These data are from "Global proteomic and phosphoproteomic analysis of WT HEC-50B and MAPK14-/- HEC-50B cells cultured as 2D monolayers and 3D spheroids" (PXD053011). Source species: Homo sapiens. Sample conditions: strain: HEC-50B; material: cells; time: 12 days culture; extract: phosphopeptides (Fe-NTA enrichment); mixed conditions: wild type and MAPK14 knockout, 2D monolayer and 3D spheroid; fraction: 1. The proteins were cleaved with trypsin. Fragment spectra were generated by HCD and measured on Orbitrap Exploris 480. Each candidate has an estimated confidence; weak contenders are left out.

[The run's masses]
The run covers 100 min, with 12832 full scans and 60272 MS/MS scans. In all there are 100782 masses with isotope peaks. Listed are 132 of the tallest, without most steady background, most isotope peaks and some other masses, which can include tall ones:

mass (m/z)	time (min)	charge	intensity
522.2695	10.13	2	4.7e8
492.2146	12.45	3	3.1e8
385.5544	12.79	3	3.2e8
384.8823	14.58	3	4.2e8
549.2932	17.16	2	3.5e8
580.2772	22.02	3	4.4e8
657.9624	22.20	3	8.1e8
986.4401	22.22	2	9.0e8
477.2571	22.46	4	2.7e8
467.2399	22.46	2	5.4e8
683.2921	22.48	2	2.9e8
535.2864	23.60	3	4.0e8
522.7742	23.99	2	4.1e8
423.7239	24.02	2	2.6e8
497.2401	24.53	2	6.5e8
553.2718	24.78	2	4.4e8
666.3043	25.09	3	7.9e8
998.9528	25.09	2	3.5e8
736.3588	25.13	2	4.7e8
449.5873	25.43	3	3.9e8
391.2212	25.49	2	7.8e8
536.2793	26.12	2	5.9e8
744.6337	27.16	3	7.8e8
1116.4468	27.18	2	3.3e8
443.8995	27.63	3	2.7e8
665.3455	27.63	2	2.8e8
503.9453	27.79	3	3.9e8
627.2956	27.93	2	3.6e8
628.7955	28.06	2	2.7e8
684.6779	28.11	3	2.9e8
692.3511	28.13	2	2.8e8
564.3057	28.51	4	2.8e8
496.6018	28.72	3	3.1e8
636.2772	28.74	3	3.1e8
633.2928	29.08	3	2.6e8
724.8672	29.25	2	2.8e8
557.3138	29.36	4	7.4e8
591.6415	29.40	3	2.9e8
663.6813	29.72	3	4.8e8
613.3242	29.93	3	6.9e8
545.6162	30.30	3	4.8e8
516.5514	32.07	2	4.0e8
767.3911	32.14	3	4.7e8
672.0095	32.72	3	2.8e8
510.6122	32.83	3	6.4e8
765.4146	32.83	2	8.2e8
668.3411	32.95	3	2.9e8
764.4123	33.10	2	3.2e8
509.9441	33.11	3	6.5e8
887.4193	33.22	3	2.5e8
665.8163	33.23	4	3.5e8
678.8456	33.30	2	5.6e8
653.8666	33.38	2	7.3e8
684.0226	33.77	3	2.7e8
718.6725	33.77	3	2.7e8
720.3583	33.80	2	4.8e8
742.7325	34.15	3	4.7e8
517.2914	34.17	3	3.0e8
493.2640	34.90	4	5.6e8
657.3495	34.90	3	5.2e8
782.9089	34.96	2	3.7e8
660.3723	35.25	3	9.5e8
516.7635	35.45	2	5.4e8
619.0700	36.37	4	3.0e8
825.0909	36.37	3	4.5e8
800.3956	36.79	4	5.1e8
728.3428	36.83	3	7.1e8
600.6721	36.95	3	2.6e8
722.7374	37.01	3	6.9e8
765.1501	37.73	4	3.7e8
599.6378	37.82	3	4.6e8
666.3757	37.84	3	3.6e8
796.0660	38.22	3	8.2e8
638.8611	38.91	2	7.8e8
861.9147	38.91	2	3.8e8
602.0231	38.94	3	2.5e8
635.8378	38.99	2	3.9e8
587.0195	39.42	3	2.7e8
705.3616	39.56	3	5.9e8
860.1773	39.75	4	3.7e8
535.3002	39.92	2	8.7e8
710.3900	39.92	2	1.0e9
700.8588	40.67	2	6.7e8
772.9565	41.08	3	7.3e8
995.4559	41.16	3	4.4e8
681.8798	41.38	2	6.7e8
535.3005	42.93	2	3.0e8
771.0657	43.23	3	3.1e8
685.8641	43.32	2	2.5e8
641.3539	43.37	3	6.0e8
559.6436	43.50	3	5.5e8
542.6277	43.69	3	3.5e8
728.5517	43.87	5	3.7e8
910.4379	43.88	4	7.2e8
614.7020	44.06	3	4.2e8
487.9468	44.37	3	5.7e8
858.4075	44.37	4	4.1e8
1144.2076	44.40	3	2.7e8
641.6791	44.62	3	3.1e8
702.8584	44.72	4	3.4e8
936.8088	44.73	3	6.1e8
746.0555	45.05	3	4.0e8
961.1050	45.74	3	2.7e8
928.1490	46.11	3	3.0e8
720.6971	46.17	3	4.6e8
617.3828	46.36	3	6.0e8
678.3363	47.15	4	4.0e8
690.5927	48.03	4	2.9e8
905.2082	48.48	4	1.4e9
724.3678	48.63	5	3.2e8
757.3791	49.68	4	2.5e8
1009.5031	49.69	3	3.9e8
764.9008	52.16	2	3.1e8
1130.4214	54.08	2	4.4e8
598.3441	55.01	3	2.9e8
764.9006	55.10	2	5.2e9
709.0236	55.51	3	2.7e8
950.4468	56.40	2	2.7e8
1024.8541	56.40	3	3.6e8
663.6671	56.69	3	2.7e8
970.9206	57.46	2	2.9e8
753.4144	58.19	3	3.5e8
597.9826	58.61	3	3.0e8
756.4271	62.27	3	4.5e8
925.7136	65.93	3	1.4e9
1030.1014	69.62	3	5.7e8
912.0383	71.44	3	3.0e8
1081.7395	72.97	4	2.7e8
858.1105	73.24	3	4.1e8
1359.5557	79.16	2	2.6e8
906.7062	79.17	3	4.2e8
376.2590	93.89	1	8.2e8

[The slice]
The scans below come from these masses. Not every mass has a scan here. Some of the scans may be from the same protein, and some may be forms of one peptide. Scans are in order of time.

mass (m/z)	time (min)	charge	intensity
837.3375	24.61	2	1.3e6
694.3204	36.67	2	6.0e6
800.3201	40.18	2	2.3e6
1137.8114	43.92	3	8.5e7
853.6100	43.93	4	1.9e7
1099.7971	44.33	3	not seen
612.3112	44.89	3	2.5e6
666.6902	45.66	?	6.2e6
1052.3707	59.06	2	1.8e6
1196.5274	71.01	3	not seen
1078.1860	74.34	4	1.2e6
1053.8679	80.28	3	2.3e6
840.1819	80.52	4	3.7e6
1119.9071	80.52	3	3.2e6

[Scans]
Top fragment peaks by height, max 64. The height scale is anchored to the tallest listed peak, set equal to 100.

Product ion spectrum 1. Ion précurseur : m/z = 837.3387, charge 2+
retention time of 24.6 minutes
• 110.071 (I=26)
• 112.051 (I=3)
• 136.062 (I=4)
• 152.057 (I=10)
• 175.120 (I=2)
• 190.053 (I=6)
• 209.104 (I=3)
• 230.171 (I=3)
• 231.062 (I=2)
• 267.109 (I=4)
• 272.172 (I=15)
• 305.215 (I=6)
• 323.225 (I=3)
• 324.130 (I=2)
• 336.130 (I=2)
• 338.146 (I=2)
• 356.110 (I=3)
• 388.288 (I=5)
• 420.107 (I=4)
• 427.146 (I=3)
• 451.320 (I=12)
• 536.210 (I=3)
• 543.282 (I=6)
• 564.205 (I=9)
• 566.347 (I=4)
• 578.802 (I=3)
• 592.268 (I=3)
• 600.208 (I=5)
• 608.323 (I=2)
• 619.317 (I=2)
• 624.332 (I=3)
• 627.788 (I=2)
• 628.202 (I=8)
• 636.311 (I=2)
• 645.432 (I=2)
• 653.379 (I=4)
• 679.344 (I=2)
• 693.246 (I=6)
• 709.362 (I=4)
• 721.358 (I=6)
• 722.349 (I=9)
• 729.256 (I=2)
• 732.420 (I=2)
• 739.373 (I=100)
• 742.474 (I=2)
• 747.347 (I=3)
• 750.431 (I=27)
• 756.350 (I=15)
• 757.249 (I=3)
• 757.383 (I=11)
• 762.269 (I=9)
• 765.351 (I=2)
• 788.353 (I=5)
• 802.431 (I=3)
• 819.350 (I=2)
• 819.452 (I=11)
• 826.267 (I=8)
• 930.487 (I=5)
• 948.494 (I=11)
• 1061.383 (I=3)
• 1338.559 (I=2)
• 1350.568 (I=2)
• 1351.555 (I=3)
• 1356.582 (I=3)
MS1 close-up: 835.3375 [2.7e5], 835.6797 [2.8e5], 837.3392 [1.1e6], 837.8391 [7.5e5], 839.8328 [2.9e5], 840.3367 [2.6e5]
Likeliest peptide: (ac)-M(ox)DDAHES(ph)PSDK(tmtpro) (prob. 0.99)
Annotated peaks:
y1: 451.320
y2: 566.347
y3: 653.379
y4: 750.431
y7^2+: 592.268
y8^2+: 627.788
b1: 190.053
b3: 420.107
b5: 628.202
b6: 757.249
y4-H2O: 732.420
y5-H3PO4: 819.452
y6-H3PO4: 948.494
y7-H3PO4^2+: 543.282
y8-H3PO4^2+: 578.802
y9-H3PO4^2+: 636.311
b3-CH4SO: 356.110
b4-CH4SO: 427.146
b5-CH4SO: 564.205
b6-CH4SO: 693.246
b7-H3PO4: 826.267
a5: 600.208
p-H3PO4^2+: 788.353
internal DAH: 324.130
internal AHE: 338.146
imm H: 110.071
intact tag: 305.215

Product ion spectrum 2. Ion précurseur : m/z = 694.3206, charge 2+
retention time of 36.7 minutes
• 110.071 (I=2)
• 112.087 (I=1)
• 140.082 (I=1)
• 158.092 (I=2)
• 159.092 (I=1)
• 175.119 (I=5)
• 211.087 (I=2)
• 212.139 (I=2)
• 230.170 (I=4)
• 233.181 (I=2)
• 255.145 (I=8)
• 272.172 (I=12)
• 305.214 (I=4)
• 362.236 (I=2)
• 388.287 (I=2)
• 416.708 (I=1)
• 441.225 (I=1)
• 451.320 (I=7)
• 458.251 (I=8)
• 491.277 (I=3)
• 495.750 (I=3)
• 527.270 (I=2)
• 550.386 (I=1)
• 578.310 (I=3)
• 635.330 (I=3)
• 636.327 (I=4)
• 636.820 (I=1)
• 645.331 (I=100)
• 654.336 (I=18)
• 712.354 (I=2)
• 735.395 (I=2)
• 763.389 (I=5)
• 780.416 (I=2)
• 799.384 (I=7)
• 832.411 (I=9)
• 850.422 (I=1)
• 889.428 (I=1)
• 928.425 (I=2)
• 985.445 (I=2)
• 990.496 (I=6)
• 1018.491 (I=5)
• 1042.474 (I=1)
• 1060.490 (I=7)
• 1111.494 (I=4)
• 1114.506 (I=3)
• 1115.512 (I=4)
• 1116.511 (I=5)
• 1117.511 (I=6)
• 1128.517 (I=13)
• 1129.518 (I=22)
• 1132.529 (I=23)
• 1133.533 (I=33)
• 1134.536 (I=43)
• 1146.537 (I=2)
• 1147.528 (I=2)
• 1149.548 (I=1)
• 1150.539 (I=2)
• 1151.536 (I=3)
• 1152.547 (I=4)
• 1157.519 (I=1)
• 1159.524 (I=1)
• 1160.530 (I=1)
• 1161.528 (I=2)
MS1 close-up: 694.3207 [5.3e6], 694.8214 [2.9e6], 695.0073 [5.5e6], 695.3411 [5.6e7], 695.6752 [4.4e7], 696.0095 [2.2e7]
Likeliest peptide: (tmtpro)-GESGQS(ph)WPR (prob. 0.99)
Annotated peaks:
y1: 175.119
y2: 272.172
y3: 458.251
b1: 362.236
b2: 491.277
b3: 578.310
b4: 635.330
b5: 763.389
y1-NH3: 158.092
y2-NH3: 255.145
y3-NH3: 441.225
y4-H3PO4: 527.270
y6-H3PO4: 712.354
y7-H3PO4: 799.384
y8-H3PO4: 928.425
b6-H3PO4: 832.411
b7-H3PO4: 1018.491
a5: 735.395
p-H3PO4^2+: 645.331
imm R-NH3: 112.087
imm W: 159.092
intact tag: 305.214

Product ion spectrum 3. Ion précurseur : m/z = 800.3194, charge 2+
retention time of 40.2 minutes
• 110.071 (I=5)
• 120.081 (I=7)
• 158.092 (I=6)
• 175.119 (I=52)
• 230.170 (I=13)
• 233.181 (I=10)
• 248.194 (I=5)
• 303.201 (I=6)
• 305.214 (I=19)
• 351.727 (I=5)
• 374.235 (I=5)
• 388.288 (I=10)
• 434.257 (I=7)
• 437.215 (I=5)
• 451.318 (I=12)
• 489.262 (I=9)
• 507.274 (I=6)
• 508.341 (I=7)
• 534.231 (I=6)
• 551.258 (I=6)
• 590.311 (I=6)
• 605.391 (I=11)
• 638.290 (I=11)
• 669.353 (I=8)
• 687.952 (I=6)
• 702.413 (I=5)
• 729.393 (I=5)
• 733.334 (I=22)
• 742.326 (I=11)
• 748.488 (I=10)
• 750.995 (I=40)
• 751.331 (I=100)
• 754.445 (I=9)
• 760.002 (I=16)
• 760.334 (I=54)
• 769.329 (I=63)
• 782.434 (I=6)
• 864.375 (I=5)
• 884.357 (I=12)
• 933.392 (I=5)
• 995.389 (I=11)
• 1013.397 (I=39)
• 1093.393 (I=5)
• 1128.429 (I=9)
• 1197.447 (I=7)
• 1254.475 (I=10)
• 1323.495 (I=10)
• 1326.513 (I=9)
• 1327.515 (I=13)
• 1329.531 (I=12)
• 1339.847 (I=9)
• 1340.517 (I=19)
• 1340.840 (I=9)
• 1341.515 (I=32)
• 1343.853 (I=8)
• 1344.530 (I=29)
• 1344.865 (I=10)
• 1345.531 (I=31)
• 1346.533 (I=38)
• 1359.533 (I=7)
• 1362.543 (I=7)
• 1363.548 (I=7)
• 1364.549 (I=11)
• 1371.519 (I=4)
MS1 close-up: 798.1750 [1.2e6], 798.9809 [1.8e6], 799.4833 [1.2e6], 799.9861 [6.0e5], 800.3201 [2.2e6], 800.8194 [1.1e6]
Likeliest peptide: (tmtpro)-S(ph)DEDMSNFDR (prob. 0.99)
Annotated peaks:
y1: 175.119
y3: 437.215
y4: 551.258
y5: 638.290
y6: 769.329
y7: 884.357
y8: 1013.397
y9: 1128.429
y1-NH3: 158.092
y4-NH3: 534.231
y8-H2O: 995.389
b2-H3PO4: 489.262
b4-H3PO4: 733.334
b5-H3PO4: 864.375
p-H3PO4^2+: 751.331
imm F: 120.081
intact tag: 305.214

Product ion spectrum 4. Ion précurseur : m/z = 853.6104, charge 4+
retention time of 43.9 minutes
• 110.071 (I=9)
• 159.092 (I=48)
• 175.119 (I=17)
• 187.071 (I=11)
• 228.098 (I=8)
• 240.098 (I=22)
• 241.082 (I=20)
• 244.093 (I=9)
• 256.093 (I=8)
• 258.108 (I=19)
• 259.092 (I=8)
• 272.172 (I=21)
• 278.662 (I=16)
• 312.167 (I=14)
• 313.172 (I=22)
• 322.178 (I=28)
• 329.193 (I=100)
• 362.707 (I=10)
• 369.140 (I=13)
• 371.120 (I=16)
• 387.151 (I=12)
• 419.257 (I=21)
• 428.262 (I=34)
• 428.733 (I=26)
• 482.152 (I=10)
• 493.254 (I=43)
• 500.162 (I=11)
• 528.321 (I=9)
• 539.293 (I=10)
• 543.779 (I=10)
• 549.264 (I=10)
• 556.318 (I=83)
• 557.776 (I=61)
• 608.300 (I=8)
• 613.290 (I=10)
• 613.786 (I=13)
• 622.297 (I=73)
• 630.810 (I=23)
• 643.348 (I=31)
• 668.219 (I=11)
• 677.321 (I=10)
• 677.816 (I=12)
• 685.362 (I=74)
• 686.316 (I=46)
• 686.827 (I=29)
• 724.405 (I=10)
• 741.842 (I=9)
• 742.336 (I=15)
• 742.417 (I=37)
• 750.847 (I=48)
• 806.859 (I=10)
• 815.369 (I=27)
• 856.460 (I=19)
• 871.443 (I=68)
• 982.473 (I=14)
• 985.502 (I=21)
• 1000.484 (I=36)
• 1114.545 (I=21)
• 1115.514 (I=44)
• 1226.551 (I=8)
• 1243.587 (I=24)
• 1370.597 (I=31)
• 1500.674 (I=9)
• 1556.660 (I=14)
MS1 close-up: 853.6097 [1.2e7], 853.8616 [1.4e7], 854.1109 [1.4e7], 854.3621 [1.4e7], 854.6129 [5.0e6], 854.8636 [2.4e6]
Likeliest peptide: (tmtpro)-NHSVNEEEQEEQGEGS(ph)EDEWEQVGPR (prob. 0.99)
Annotated peaks:
y1: 175.119
y2: 272.172
y3: 329.193
y4: 428.262
y6: 685.362
y7: 871.443
y8: 1000.484
y9: 1115.514
b1: 419.257
b2: 556.318
b2^2+: 278.662
b3: 643.348
b3^2+: 322.178
b4: 742.417
b5: 856.460
b5^2+: 428.733
b6: 985.502
b6^2+: 493.254
b7: 1114.545
b7^2+: 557.776
b8: 1243.587
b8^2+: 622.297
b10^2+: 750.847
b11^2+: 815.369
y3-NH3: 312.167
y8-H2O: 982.473
y12-H3PO4: 1370.597
y14-H3PO4: 1556.660
b2-NH3: 539.293
b3-H2O^2+: 313.172
b4-H2O: 724.405
b4-H2O^2+: 362.707
b7-NH3^2+: 549.264
b8-NH3: 1226.551
b8-H2O^2+: 613.290
b8-NH3^2+: 613.786
b9-H2O^2+: 677.321
b9-NH3^2+: 677.816
b10-H2O^2+: 741.842
b10-NH3^2+: 742.336
b11-NH3^2+: 806.859
a2: 528.321
internal GE: 187.071
internal EQ-H2O: 240.098
internal EE-H2O: 241.082
internal NE: 244.093
internal EQ: 258.108
internal EE: 259.092
internal EEQ-H2O: 369.140
internal EEQ: 387.151
imm H: 110.071
imm W: 159.092

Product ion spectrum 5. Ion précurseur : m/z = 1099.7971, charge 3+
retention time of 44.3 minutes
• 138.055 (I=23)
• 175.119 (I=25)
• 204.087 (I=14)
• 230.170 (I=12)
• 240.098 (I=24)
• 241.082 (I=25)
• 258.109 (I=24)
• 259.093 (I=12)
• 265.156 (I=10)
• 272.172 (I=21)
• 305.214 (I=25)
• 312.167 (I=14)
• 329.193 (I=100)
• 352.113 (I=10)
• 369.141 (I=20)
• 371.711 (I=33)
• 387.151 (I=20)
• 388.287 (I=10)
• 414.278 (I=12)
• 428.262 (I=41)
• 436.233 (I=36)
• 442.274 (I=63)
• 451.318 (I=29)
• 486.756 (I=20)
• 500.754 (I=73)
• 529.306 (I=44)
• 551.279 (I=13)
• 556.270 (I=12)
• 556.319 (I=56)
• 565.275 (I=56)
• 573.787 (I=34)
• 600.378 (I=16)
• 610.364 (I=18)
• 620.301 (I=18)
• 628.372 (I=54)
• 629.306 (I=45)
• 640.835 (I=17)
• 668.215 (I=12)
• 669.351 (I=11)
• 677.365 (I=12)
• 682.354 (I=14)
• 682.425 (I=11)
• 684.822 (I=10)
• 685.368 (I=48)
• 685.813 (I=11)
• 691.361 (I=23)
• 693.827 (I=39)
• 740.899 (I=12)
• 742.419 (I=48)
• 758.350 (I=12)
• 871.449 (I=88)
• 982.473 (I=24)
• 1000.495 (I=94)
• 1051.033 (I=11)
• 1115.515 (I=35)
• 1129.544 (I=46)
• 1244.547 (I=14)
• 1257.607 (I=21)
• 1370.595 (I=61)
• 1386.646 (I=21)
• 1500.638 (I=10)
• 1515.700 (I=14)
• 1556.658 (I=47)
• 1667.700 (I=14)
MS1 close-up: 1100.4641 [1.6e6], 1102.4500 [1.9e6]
Relative to scan 4, this peptide measures about 114.04 Da lighter. The peaks in common include scan 4's y1, y2, y3, y4, y6 and y9. Shifted by that mass, divided by the ion's charge: that scan's b2 to 442.274 (b1 here), b3 to 529.306 (b2 here), b3^2+ to 265.156 (b2^2+ here), b4 to 628.372 (b3 here), b5 to 742.419 (b4 here).
Likeliest peptide: (tmtpro)-HSVNEEEQEEQGEGS(ph)EDEWEQVGPR (prob. 0.98)
Annotated peaks:
y1: 175.119
y2: 272.172
y3: 329.193
y4: 428.262
y5: 556.319
y6: 685.368
y9: 1115.515
y10: 1244.547
b1: 442.274
b2: 529.306
b2^2+: 265.156
b3: 628.372
b4: 742.419
b4^2+: 371.711
b5^2+: 436.233
b6: 1000.495
b6^2+: 500.754
b7: 1129.544
b7^2+: 565.275
b8: 1257.607
b8^2+: 629.306
b9: 1386.646
b9^2+: 693.827
b10: 1515.700
b10^2+: 758.350
y3-NH3: 312.167
y12-H3PO4: 1370.595
y14-H3PO4: 1556.658
b3-H2O: 610.364
b7-H2O^2+: 556.270
b8-H2O^2+: 620.301
b9-H2O^2+: 684.822
a1: 414.278
a3: 600.378
internal EQ-H2O: 240.098
internal EE-H2O: 241.082
internal EQ: 258.109
internal EE: 259.093
internal EEQ-H2O: 369.141
internal EEQ: 387.151
intact tag: 305.214

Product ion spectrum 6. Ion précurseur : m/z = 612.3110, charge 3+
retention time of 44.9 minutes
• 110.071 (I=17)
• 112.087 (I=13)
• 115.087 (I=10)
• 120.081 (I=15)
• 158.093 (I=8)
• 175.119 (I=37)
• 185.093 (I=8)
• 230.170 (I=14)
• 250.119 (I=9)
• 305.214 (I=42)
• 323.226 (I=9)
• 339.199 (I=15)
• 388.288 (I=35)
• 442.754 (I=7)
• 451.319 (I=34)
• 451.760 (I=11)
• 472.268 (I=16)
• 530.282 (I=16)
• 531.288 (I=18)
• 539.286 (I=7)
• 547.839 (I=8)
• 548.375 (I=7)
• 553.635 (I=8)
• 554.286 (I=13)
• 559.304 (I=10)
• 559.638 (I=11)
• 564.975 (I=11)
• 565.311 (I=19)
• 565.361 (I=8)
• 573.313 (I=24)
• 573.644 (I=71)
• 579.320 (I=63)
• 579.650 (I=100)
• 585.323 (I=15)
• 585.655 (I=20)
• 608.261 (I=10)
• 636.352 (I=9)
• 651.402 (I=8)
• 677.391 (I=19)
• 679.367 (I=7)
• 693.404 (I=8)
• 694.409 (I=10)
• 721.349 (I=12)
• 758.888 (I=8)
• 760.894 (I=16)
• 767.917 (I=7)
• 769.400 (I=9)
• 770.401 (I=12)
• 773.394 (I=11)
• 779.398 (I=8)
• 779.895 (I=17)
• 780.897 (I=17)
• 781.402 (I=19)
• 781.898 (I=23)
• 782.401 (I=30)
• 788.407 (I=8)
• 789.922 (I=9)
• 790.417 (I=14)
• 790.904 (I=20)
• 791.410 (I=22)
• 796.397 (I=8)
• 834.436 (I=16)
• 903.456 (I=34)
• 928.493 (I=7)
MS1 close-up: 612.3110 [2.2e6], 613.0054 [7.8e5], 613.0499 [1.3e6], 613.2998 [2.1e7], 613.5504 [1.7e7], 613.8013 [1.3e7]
Likeliest peptide: (tmtpro)-RTDRS(ph)ILC(cam)C(cam)LR with an M+1 precursor (prob. 0.99)
Annotated peaks:
y1: 175.119
y4: 608.261
y5: 721.349
y6: 834.436
b3: 677.391
b3^2+: 339.199
y1-NH3: 158.093
y7-H3PO4: 903.456
y8-H3PO4^2+: 530.282
b5-H3PO4^2+: 451.760
p-H3PO4^3+: 579.320
imm R-NH3: 112.087
intact tag: 305.214
p-H3PO4^3+ iso1: 579.650

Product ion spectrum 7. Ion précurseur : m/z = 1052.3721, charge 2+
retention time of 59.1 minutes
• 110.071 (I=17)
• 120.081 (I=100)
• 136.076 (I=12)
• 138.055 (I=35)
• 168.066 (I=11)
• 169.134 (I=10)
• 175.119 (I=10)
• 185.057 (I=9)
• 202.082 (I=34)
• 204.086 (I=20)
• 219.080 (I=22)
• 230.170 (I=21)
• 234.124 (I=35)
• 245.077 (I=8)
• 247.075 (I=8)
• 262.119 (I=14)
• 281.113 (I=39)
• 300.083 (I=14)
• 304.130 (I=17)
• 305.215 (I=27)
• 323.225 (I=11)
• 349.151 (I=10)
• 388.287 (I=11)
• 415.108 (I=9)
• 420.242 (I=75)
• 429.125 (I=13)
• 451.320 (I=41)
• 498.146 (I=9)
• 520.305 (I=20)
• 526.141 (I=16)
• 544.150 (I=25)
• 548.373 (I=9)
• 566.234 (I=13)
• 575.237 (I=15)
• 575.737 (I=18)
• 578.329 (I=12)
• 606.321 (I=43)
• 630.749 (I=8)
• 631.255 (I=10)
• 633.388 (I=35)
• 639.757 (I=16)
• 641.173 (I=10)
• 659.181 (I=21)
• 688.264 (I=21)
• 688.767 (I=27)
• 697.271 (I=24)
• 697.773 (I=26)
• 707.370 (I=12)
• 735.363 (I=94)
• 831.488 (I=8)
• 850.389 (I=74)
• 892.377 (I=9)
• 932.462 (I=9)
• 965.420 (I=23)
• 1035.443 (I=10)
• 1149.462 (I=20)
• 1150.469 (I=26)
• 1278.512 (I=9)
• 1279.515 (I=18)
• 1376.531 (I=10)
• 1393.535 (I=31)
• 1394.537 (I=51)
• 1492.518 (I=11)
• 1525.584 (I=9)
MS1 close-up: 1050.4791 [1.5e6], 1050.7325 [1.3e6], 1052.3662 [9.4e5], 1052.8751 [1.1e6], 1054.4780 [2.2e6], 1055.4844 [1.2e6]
Likeliest peptide: (tmtpro)-DWEDDS(ph)DEDMSNFD (prob. 0.99)
Annotated peaks:
y2: 281.113
b1: 420.242
b2: 606.321
b3: 735.363
b4: 850.389
b5: 965.420
b7-H3PO4: 1149.462
b8-H3PO4: 1278.512
b9-H3PO4: 1393.535
a2: 578.329
a3: 707.370
internal SNF: 349.151
imm F: 120.081
intact tag: 305.215
b7-H3PO4 iso1: 1150.469
b9-H3PO4 iso1: 1394.537

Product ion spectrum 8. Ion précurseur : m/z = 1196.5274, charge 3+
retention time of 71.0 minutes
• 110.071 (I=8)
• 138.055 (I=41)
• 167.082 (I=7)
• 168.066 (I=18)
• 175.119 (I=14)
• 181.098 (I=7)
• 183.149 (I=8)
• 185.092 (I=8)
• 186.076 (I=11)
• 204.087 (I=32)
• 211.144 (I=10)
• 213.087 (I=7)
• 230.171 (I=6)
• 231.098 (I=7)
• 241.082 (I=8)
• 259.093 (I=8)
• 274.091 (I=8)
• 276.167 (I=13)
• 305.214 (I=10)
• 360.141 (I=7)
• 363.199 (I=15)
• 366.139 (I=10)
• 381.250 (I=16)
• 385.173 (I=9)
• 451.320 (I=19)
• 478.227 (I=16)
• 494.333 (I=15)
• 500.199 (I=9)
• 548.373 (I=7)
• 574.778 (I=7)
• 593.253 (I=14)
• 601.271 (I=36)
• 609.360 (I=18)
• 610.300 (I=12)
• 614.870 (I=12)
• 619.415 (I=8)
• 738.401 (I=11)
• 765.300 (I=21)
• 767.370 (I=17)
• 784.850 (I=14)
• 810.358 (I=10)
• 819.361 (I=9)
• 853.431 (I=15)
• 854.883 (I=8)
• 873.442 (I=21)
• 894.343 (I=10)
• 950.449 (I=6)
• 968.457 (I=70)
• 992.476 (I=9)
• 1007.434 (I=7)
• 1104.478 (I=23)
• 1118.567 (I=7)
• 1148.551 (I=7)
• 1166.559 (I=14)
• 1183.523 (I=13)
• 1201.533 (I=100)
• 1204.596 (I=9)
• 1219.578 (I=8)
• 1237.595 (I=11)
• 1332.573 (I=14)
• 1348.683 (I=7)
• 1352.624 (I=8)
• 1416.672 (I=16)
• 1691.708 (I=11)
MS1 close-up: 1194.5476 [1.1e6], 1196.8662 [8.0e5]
Likeliest peptide: (tmtpro)-TC(cam)NSPQNS(ph)TDS(ph)VSDIVPDSPFPGALGSDTR with an M+2 precursor (prob. 0.30) or (tmtpro)-TC(cam)NSPQNS(ph)TDSVS(ph)DIVPDSPFPGALGSDTR with an M+2 precursor (prob. 0.25) or (tmtpro)-TC(cam)NSPQNS(ph)T(ph)DSVSDIVPDSPFPGALGSDTR with an M+2 precursor (prob. 0.15) or (tmtpro)-TC(cam)NSPQNST(ph)DS(ph)VSDIVPDSPFPGALGSDTR with an M+2 precursor (prob. 0.05)
Same sequence; the site is what is uncertain.
Annotated peaks, taking the likeliest candidate:
y1: 175.119
y2: 276.167
y4: 478.227
y9: 873.442
y12: 1204.596
y14: 1416.672
b4: 767.370
b6: 992.476
intact tag: 305.214

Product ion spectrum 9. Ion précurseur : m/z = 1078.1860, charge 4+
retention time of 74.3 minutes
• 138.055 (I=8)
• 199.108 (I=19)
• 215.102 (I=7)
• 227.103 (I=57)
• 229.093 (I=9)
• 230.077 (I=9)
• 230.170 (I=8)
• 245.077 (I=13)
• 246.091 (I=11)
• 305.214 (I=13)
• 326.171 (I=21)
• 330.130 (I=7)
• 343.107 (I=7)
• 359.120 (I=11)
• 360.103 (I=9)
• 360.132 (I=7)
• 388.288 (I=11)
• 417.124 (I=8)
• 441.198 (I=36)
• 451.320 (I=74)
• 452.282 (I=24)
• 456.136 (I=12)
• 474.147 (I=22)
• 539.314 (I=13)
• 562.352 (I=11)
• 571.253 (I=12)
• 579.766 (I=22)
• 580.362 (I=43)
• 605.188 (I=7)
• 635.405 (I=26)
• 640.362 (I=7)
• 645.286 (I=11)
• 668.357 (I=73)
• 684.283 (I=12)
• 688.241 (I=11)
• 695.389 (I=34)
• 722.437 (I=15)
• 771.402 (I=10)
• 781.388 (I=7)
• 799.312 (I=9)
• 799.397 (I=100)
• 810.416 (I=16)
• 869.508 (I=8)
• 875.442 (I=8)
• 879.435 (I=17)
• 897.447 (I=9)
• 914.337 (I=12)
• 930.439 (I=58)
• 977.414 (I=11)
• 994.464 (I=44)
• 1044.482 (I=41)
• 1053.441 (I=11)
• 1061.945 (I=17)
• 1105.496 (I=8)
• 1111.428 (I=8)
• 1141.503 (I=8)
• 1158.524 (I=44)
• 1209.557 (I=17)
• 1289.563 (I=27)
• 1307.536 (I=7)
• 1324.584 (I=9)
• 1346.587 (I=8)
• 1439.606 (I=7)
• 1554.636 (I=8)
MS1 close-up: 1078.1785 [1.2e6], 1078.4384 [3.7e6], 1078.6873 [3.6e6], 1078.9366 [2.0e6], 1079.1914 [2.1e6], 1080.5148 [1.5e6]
Likeliest peptide: (tmtpro)-FSEMMNNMGGDEDVDLPEVDGADDDSQDS(ph)DDEK(tmtpro) (prob. 0.98)
Annotated peaks:
y1: 451.320
y2: 580.362
y3: 695.389
y4: 810.416
y5: 977.414
y8: 1307.536
b1: 452.282
b2: 539.314
b3: 668.357
b4: 799.397
b5: 930.439
b6: 1044.482
b7: 1158.524
b8: 1289.563
b9: 1346.587
y2-H2O: 562.352
y5-H3PO4: 879.435
y6-H3PO4: 994.464
y8-H3PO4: 1209.557
y9-H3PO4: 1324.584
y10-H3PO4: 1439.606
y11-H3PO4: 1554.636
y17-H3PO4^2+: 1061.945
b4-H2O: 781.388
b7-NH3: 1141.503
a3: 640.362
a4: 771.402
internal PE-CO: 199.108
internal DV: 215.102
internal PE: 227.103
internal NN: 229.093
internal GGD: 230.077
internal DE: 245.077
internal MN: 246.091
internal DLP: 326.171
internal DVD: 330.130
internal GGDE: 359.120
internal DED: 360.103
internal MNN: 360.132
internal GDED: 417.124
internal PEVD: 441.198
intact tag: 305.214

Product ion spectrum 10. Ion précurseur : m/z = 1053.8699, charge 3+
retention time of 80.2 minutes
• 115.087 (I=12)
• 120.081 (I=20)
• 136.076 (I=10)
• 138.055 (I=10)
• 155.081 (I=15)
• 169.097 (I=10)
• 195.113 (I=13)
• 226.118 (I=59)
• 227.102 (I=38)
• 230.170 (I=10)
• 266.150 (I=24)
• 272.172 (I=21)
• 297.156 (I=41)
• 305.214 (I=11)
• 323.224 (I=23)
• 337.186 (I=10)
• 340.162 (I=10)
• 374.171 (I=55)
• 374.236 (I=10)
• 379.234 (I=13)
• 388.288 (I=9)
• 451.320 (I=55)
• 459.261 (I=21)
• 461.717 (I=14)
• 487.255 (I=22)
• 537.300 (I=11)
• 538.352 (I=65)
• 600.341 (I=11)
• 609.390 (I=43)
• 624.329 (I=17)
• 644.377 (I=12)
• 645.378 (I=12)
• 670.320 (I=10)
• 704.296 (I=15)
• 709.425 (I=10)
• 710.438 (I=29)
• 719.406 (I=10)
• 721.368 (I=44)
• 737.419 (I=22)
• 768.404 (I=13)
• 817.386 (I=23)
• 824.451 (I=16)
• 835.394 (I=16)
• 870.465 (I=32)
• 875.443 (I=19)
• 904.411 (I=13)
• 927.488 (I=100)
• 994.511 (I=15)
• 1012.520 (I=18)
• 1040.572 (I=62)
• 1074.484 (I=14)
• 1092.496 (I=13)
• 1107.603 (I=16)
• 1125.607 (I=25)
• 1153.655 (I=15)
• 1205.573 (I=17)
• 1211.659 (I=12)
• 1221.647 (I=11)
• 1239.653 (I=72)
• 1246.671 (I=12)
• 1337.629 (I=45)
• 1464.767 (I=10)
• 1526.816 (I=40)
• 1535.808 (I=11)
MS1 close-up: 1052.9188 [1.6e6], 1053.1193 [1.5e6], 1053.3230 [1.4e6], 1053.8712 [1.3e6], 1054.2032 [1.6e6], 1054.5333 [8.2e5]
Likeliest peptide: (tmtpro)-S(ph)YSISSTLNPQAPEFILGC(cam)TASK(tmtpro) (prob. 0.95)
Annotated peaks:
y1: 451.320
y2: 538.352
y3: 609.390
y4: 710.438
y5: 870.465
y6: 927.488
y7: 1040.572
y8: 1153.655
y11: 1526.816
b4: 835.394
b9: 1337.629
b2-H3PO4: 537.300
b3-H3PO4: 624.329
b3-H2O: 704.296
b4-H3PO4: 737.419
b4-H2O: 817.386
b5-H3PO4: 824.451
b5-H2O: 904.411
b7-H3PO4: 1012.520
b7-H2O: 1092.496
b8-H3PO4: 1125.607
b8-H2O: 1205.573
b9-H3PO4: 1239.653
b11-H3PO4: 1464.767
b12-H3PO4: 1535.808
internal AP: 169.097
internal PQ: 226.118
internal PE: 227.102
internal PQA: 297.156
internal NPQ: 340.162
internal PEF: 374.171
internal PEFI: 487.255
internal PEFIL: 600.341
internal PQAPEF: 670.320
imm F: 120.081
imm Y: 136.076
intact tag: 305.214

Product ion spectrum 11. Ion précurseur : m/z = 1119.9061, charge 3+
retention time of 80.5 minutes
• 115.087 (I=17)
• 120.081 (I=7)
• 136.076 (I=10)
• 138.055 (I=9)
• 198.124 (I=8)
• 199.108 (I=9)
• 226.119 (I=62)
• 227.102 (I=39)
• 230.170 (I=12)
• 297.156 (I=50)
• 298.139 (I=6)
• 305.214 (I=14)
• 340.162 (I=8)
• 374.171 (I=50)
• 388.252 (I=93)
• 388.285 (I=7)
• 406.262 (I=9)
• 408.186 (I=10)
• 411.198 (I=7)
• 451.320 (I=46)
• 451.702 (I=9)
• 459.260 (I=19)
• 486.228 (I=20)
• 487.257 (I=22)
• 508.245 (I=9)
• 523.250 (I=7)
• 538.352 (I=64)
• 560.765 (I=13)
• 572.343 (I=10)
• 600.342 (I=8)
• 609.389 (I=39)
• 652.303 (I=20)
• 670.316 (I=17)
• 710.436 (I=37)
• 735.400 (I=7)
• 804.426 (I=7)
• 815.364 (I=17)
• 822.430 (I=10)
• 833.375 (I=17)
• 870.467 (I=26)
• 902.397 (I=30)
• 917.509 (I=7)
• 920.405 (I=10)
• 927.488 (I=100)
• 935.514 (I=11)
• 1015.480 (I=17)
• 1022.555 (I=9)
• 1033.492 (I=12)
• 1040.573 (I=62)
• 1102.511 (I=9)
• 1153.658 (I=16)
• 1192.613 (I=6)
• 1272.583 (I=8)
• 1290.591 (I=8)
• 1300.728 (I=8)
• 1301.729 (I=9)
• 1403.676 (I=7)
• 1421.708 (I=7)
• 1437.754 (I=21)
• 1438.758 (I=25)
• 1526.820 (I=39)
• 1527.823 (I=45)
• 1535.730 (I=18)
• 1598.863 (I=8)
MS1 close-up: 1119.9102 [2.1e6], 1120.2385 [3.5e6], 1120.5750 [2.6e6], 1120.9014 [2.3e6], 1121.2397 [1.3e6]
Compared with scan 10, the neutral mass is about 198.11 Da heavier. Shared peaks include that scan's y2, y3, y4, y5, y6, y7, y8 and y11. Shifted by that mass: that scan's b4 to 1033.492 (b6 here), b9 to 1535.730 (b11 here).
Likeliest peptide: (tmtpro)-T(ph)PSYSISSTLNPQAPEFILGC(cam)TASK(tmtpro) (prob. 0.99)
Annotated peaks:
y1: 451.320
y2: 538.352
y3: 609.389
y4: 710.436
y5: 870.467
y6: 927.488
y7: 1040.573
y8: 1153.658
y9: 1300.728
y11: 1526.820
b1: 486.228
b3: 670.316
b4: 833.375
b5: 920.405
b6: 1033.492
b11: 1535.730
b3-H2O: 652.303
b4-H3PO4: 735.400
b4-H2O: 815.364
b5-H3PO4: 822.430
b5-H2O: 902.397
b6-H3PO4: 935.514
b6-H2O: 1015.480
b7-H3PO4: 1022.555
b7-H2O: 1102.511
b9-H2O: 1290.591
b10-H2O: 1403.676
b11-H3PO4: 1437.754
internal PQ-CO: 198.124
internal PE-CO: 199.108
internal PQ: 226.119
internal PE: 227.102
internal PQA: 297.156
internal APE: 298.139
internal NPQ: 340.162
internal PEF: 374.171
internal NPQA: 411.198
internal PEFI: 487.257
internal PQAPE: 523.250
internal PEFIL: 600.342
imm F: 120.081
imm Y: 136.076
intact tag: 305.214
y9 iso1: 1301.729
b11-H3PO4 iso1: 1438.758
y11 iso1: 1527.823

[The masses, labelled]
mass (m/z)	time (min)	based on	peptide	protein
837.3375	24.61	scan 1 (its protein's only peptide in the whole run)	(ac)-M(ox)DDAHES(ph)PSDK(tmtpro)	TAF11 (rests on one peptide)
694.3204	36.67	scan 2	(tmtpro)-GESGQS(ph)WPR	PTGES3
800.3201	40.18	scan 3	(tmtpro)-S(ph)DEDMSNFDR	PTGES3
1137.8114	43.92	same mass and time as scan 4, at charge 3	(tmtpro)-NHSVNEEEQEEQGEGS(ph)EDEWEQVGPR	USP10
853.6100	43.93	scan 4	(tmtpro)-NHSVNEEEQEEQGEGS(ph)EDEWEQVGPR	USP10
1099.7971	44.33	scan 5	(tmtpro)-HSVNEEEQEEQGEGS(ph)EDEWEQVGPR	USP10
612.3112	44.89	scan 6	(tmtpro)-RTDRS(ph)ILC(cam)C(cam)LR with an M+1 precursor	PTGES3
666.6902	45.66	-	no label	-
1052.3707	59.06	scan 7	(tmtpro)-DWEDDS(ph)DEDMSNFD	PTGES3
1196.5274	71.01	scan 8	(tmtpro)-TC(cam)NSPQNS(ph)TDS(ph)VSDIVPDSPFPGALGSDTR with an M+2 precursor (only a guess)	USP10, if the peptide is right
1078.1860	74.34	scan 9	(tmtpro)-FSEMMNNMGGDEDVDLPEVDGADDDSQDS(ph)DDEK(tmtpro)	PTGES3
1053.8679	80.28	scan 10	(tmtpro)-S(ph)YSISSTLNPQAPEFILGC(cam)TASK(tmtpro)	USP10
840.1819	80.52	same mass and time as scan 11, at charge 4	(tmtpro)-T(ph)PSYSISSTLNPQAPEFILGC(cam)TASK(tmtpro)	USP10
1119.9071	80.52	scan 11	(tmtpro)-T(ph)PSYSISSTLNPQAPEFILGC(cam)TASK(tmtpro)	USP10

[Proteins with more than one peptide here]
- Scans 2, 3, 6, 7 and 9: 5 peptides of Prostaglandin E synthase 3 (PTGES3, Q15185). These scans cover residues 68-78, 80-88 and 108-155 of its 160 residues.
- Scans 4, 5, 10 and 11: 4 peptides of Ubiquitin carboxyl-terminal hydrolase 10 (USP10, Q14694). These scans cover residues 74-98 and 561-586 of its 798 residues. Scan 8 may belong here too.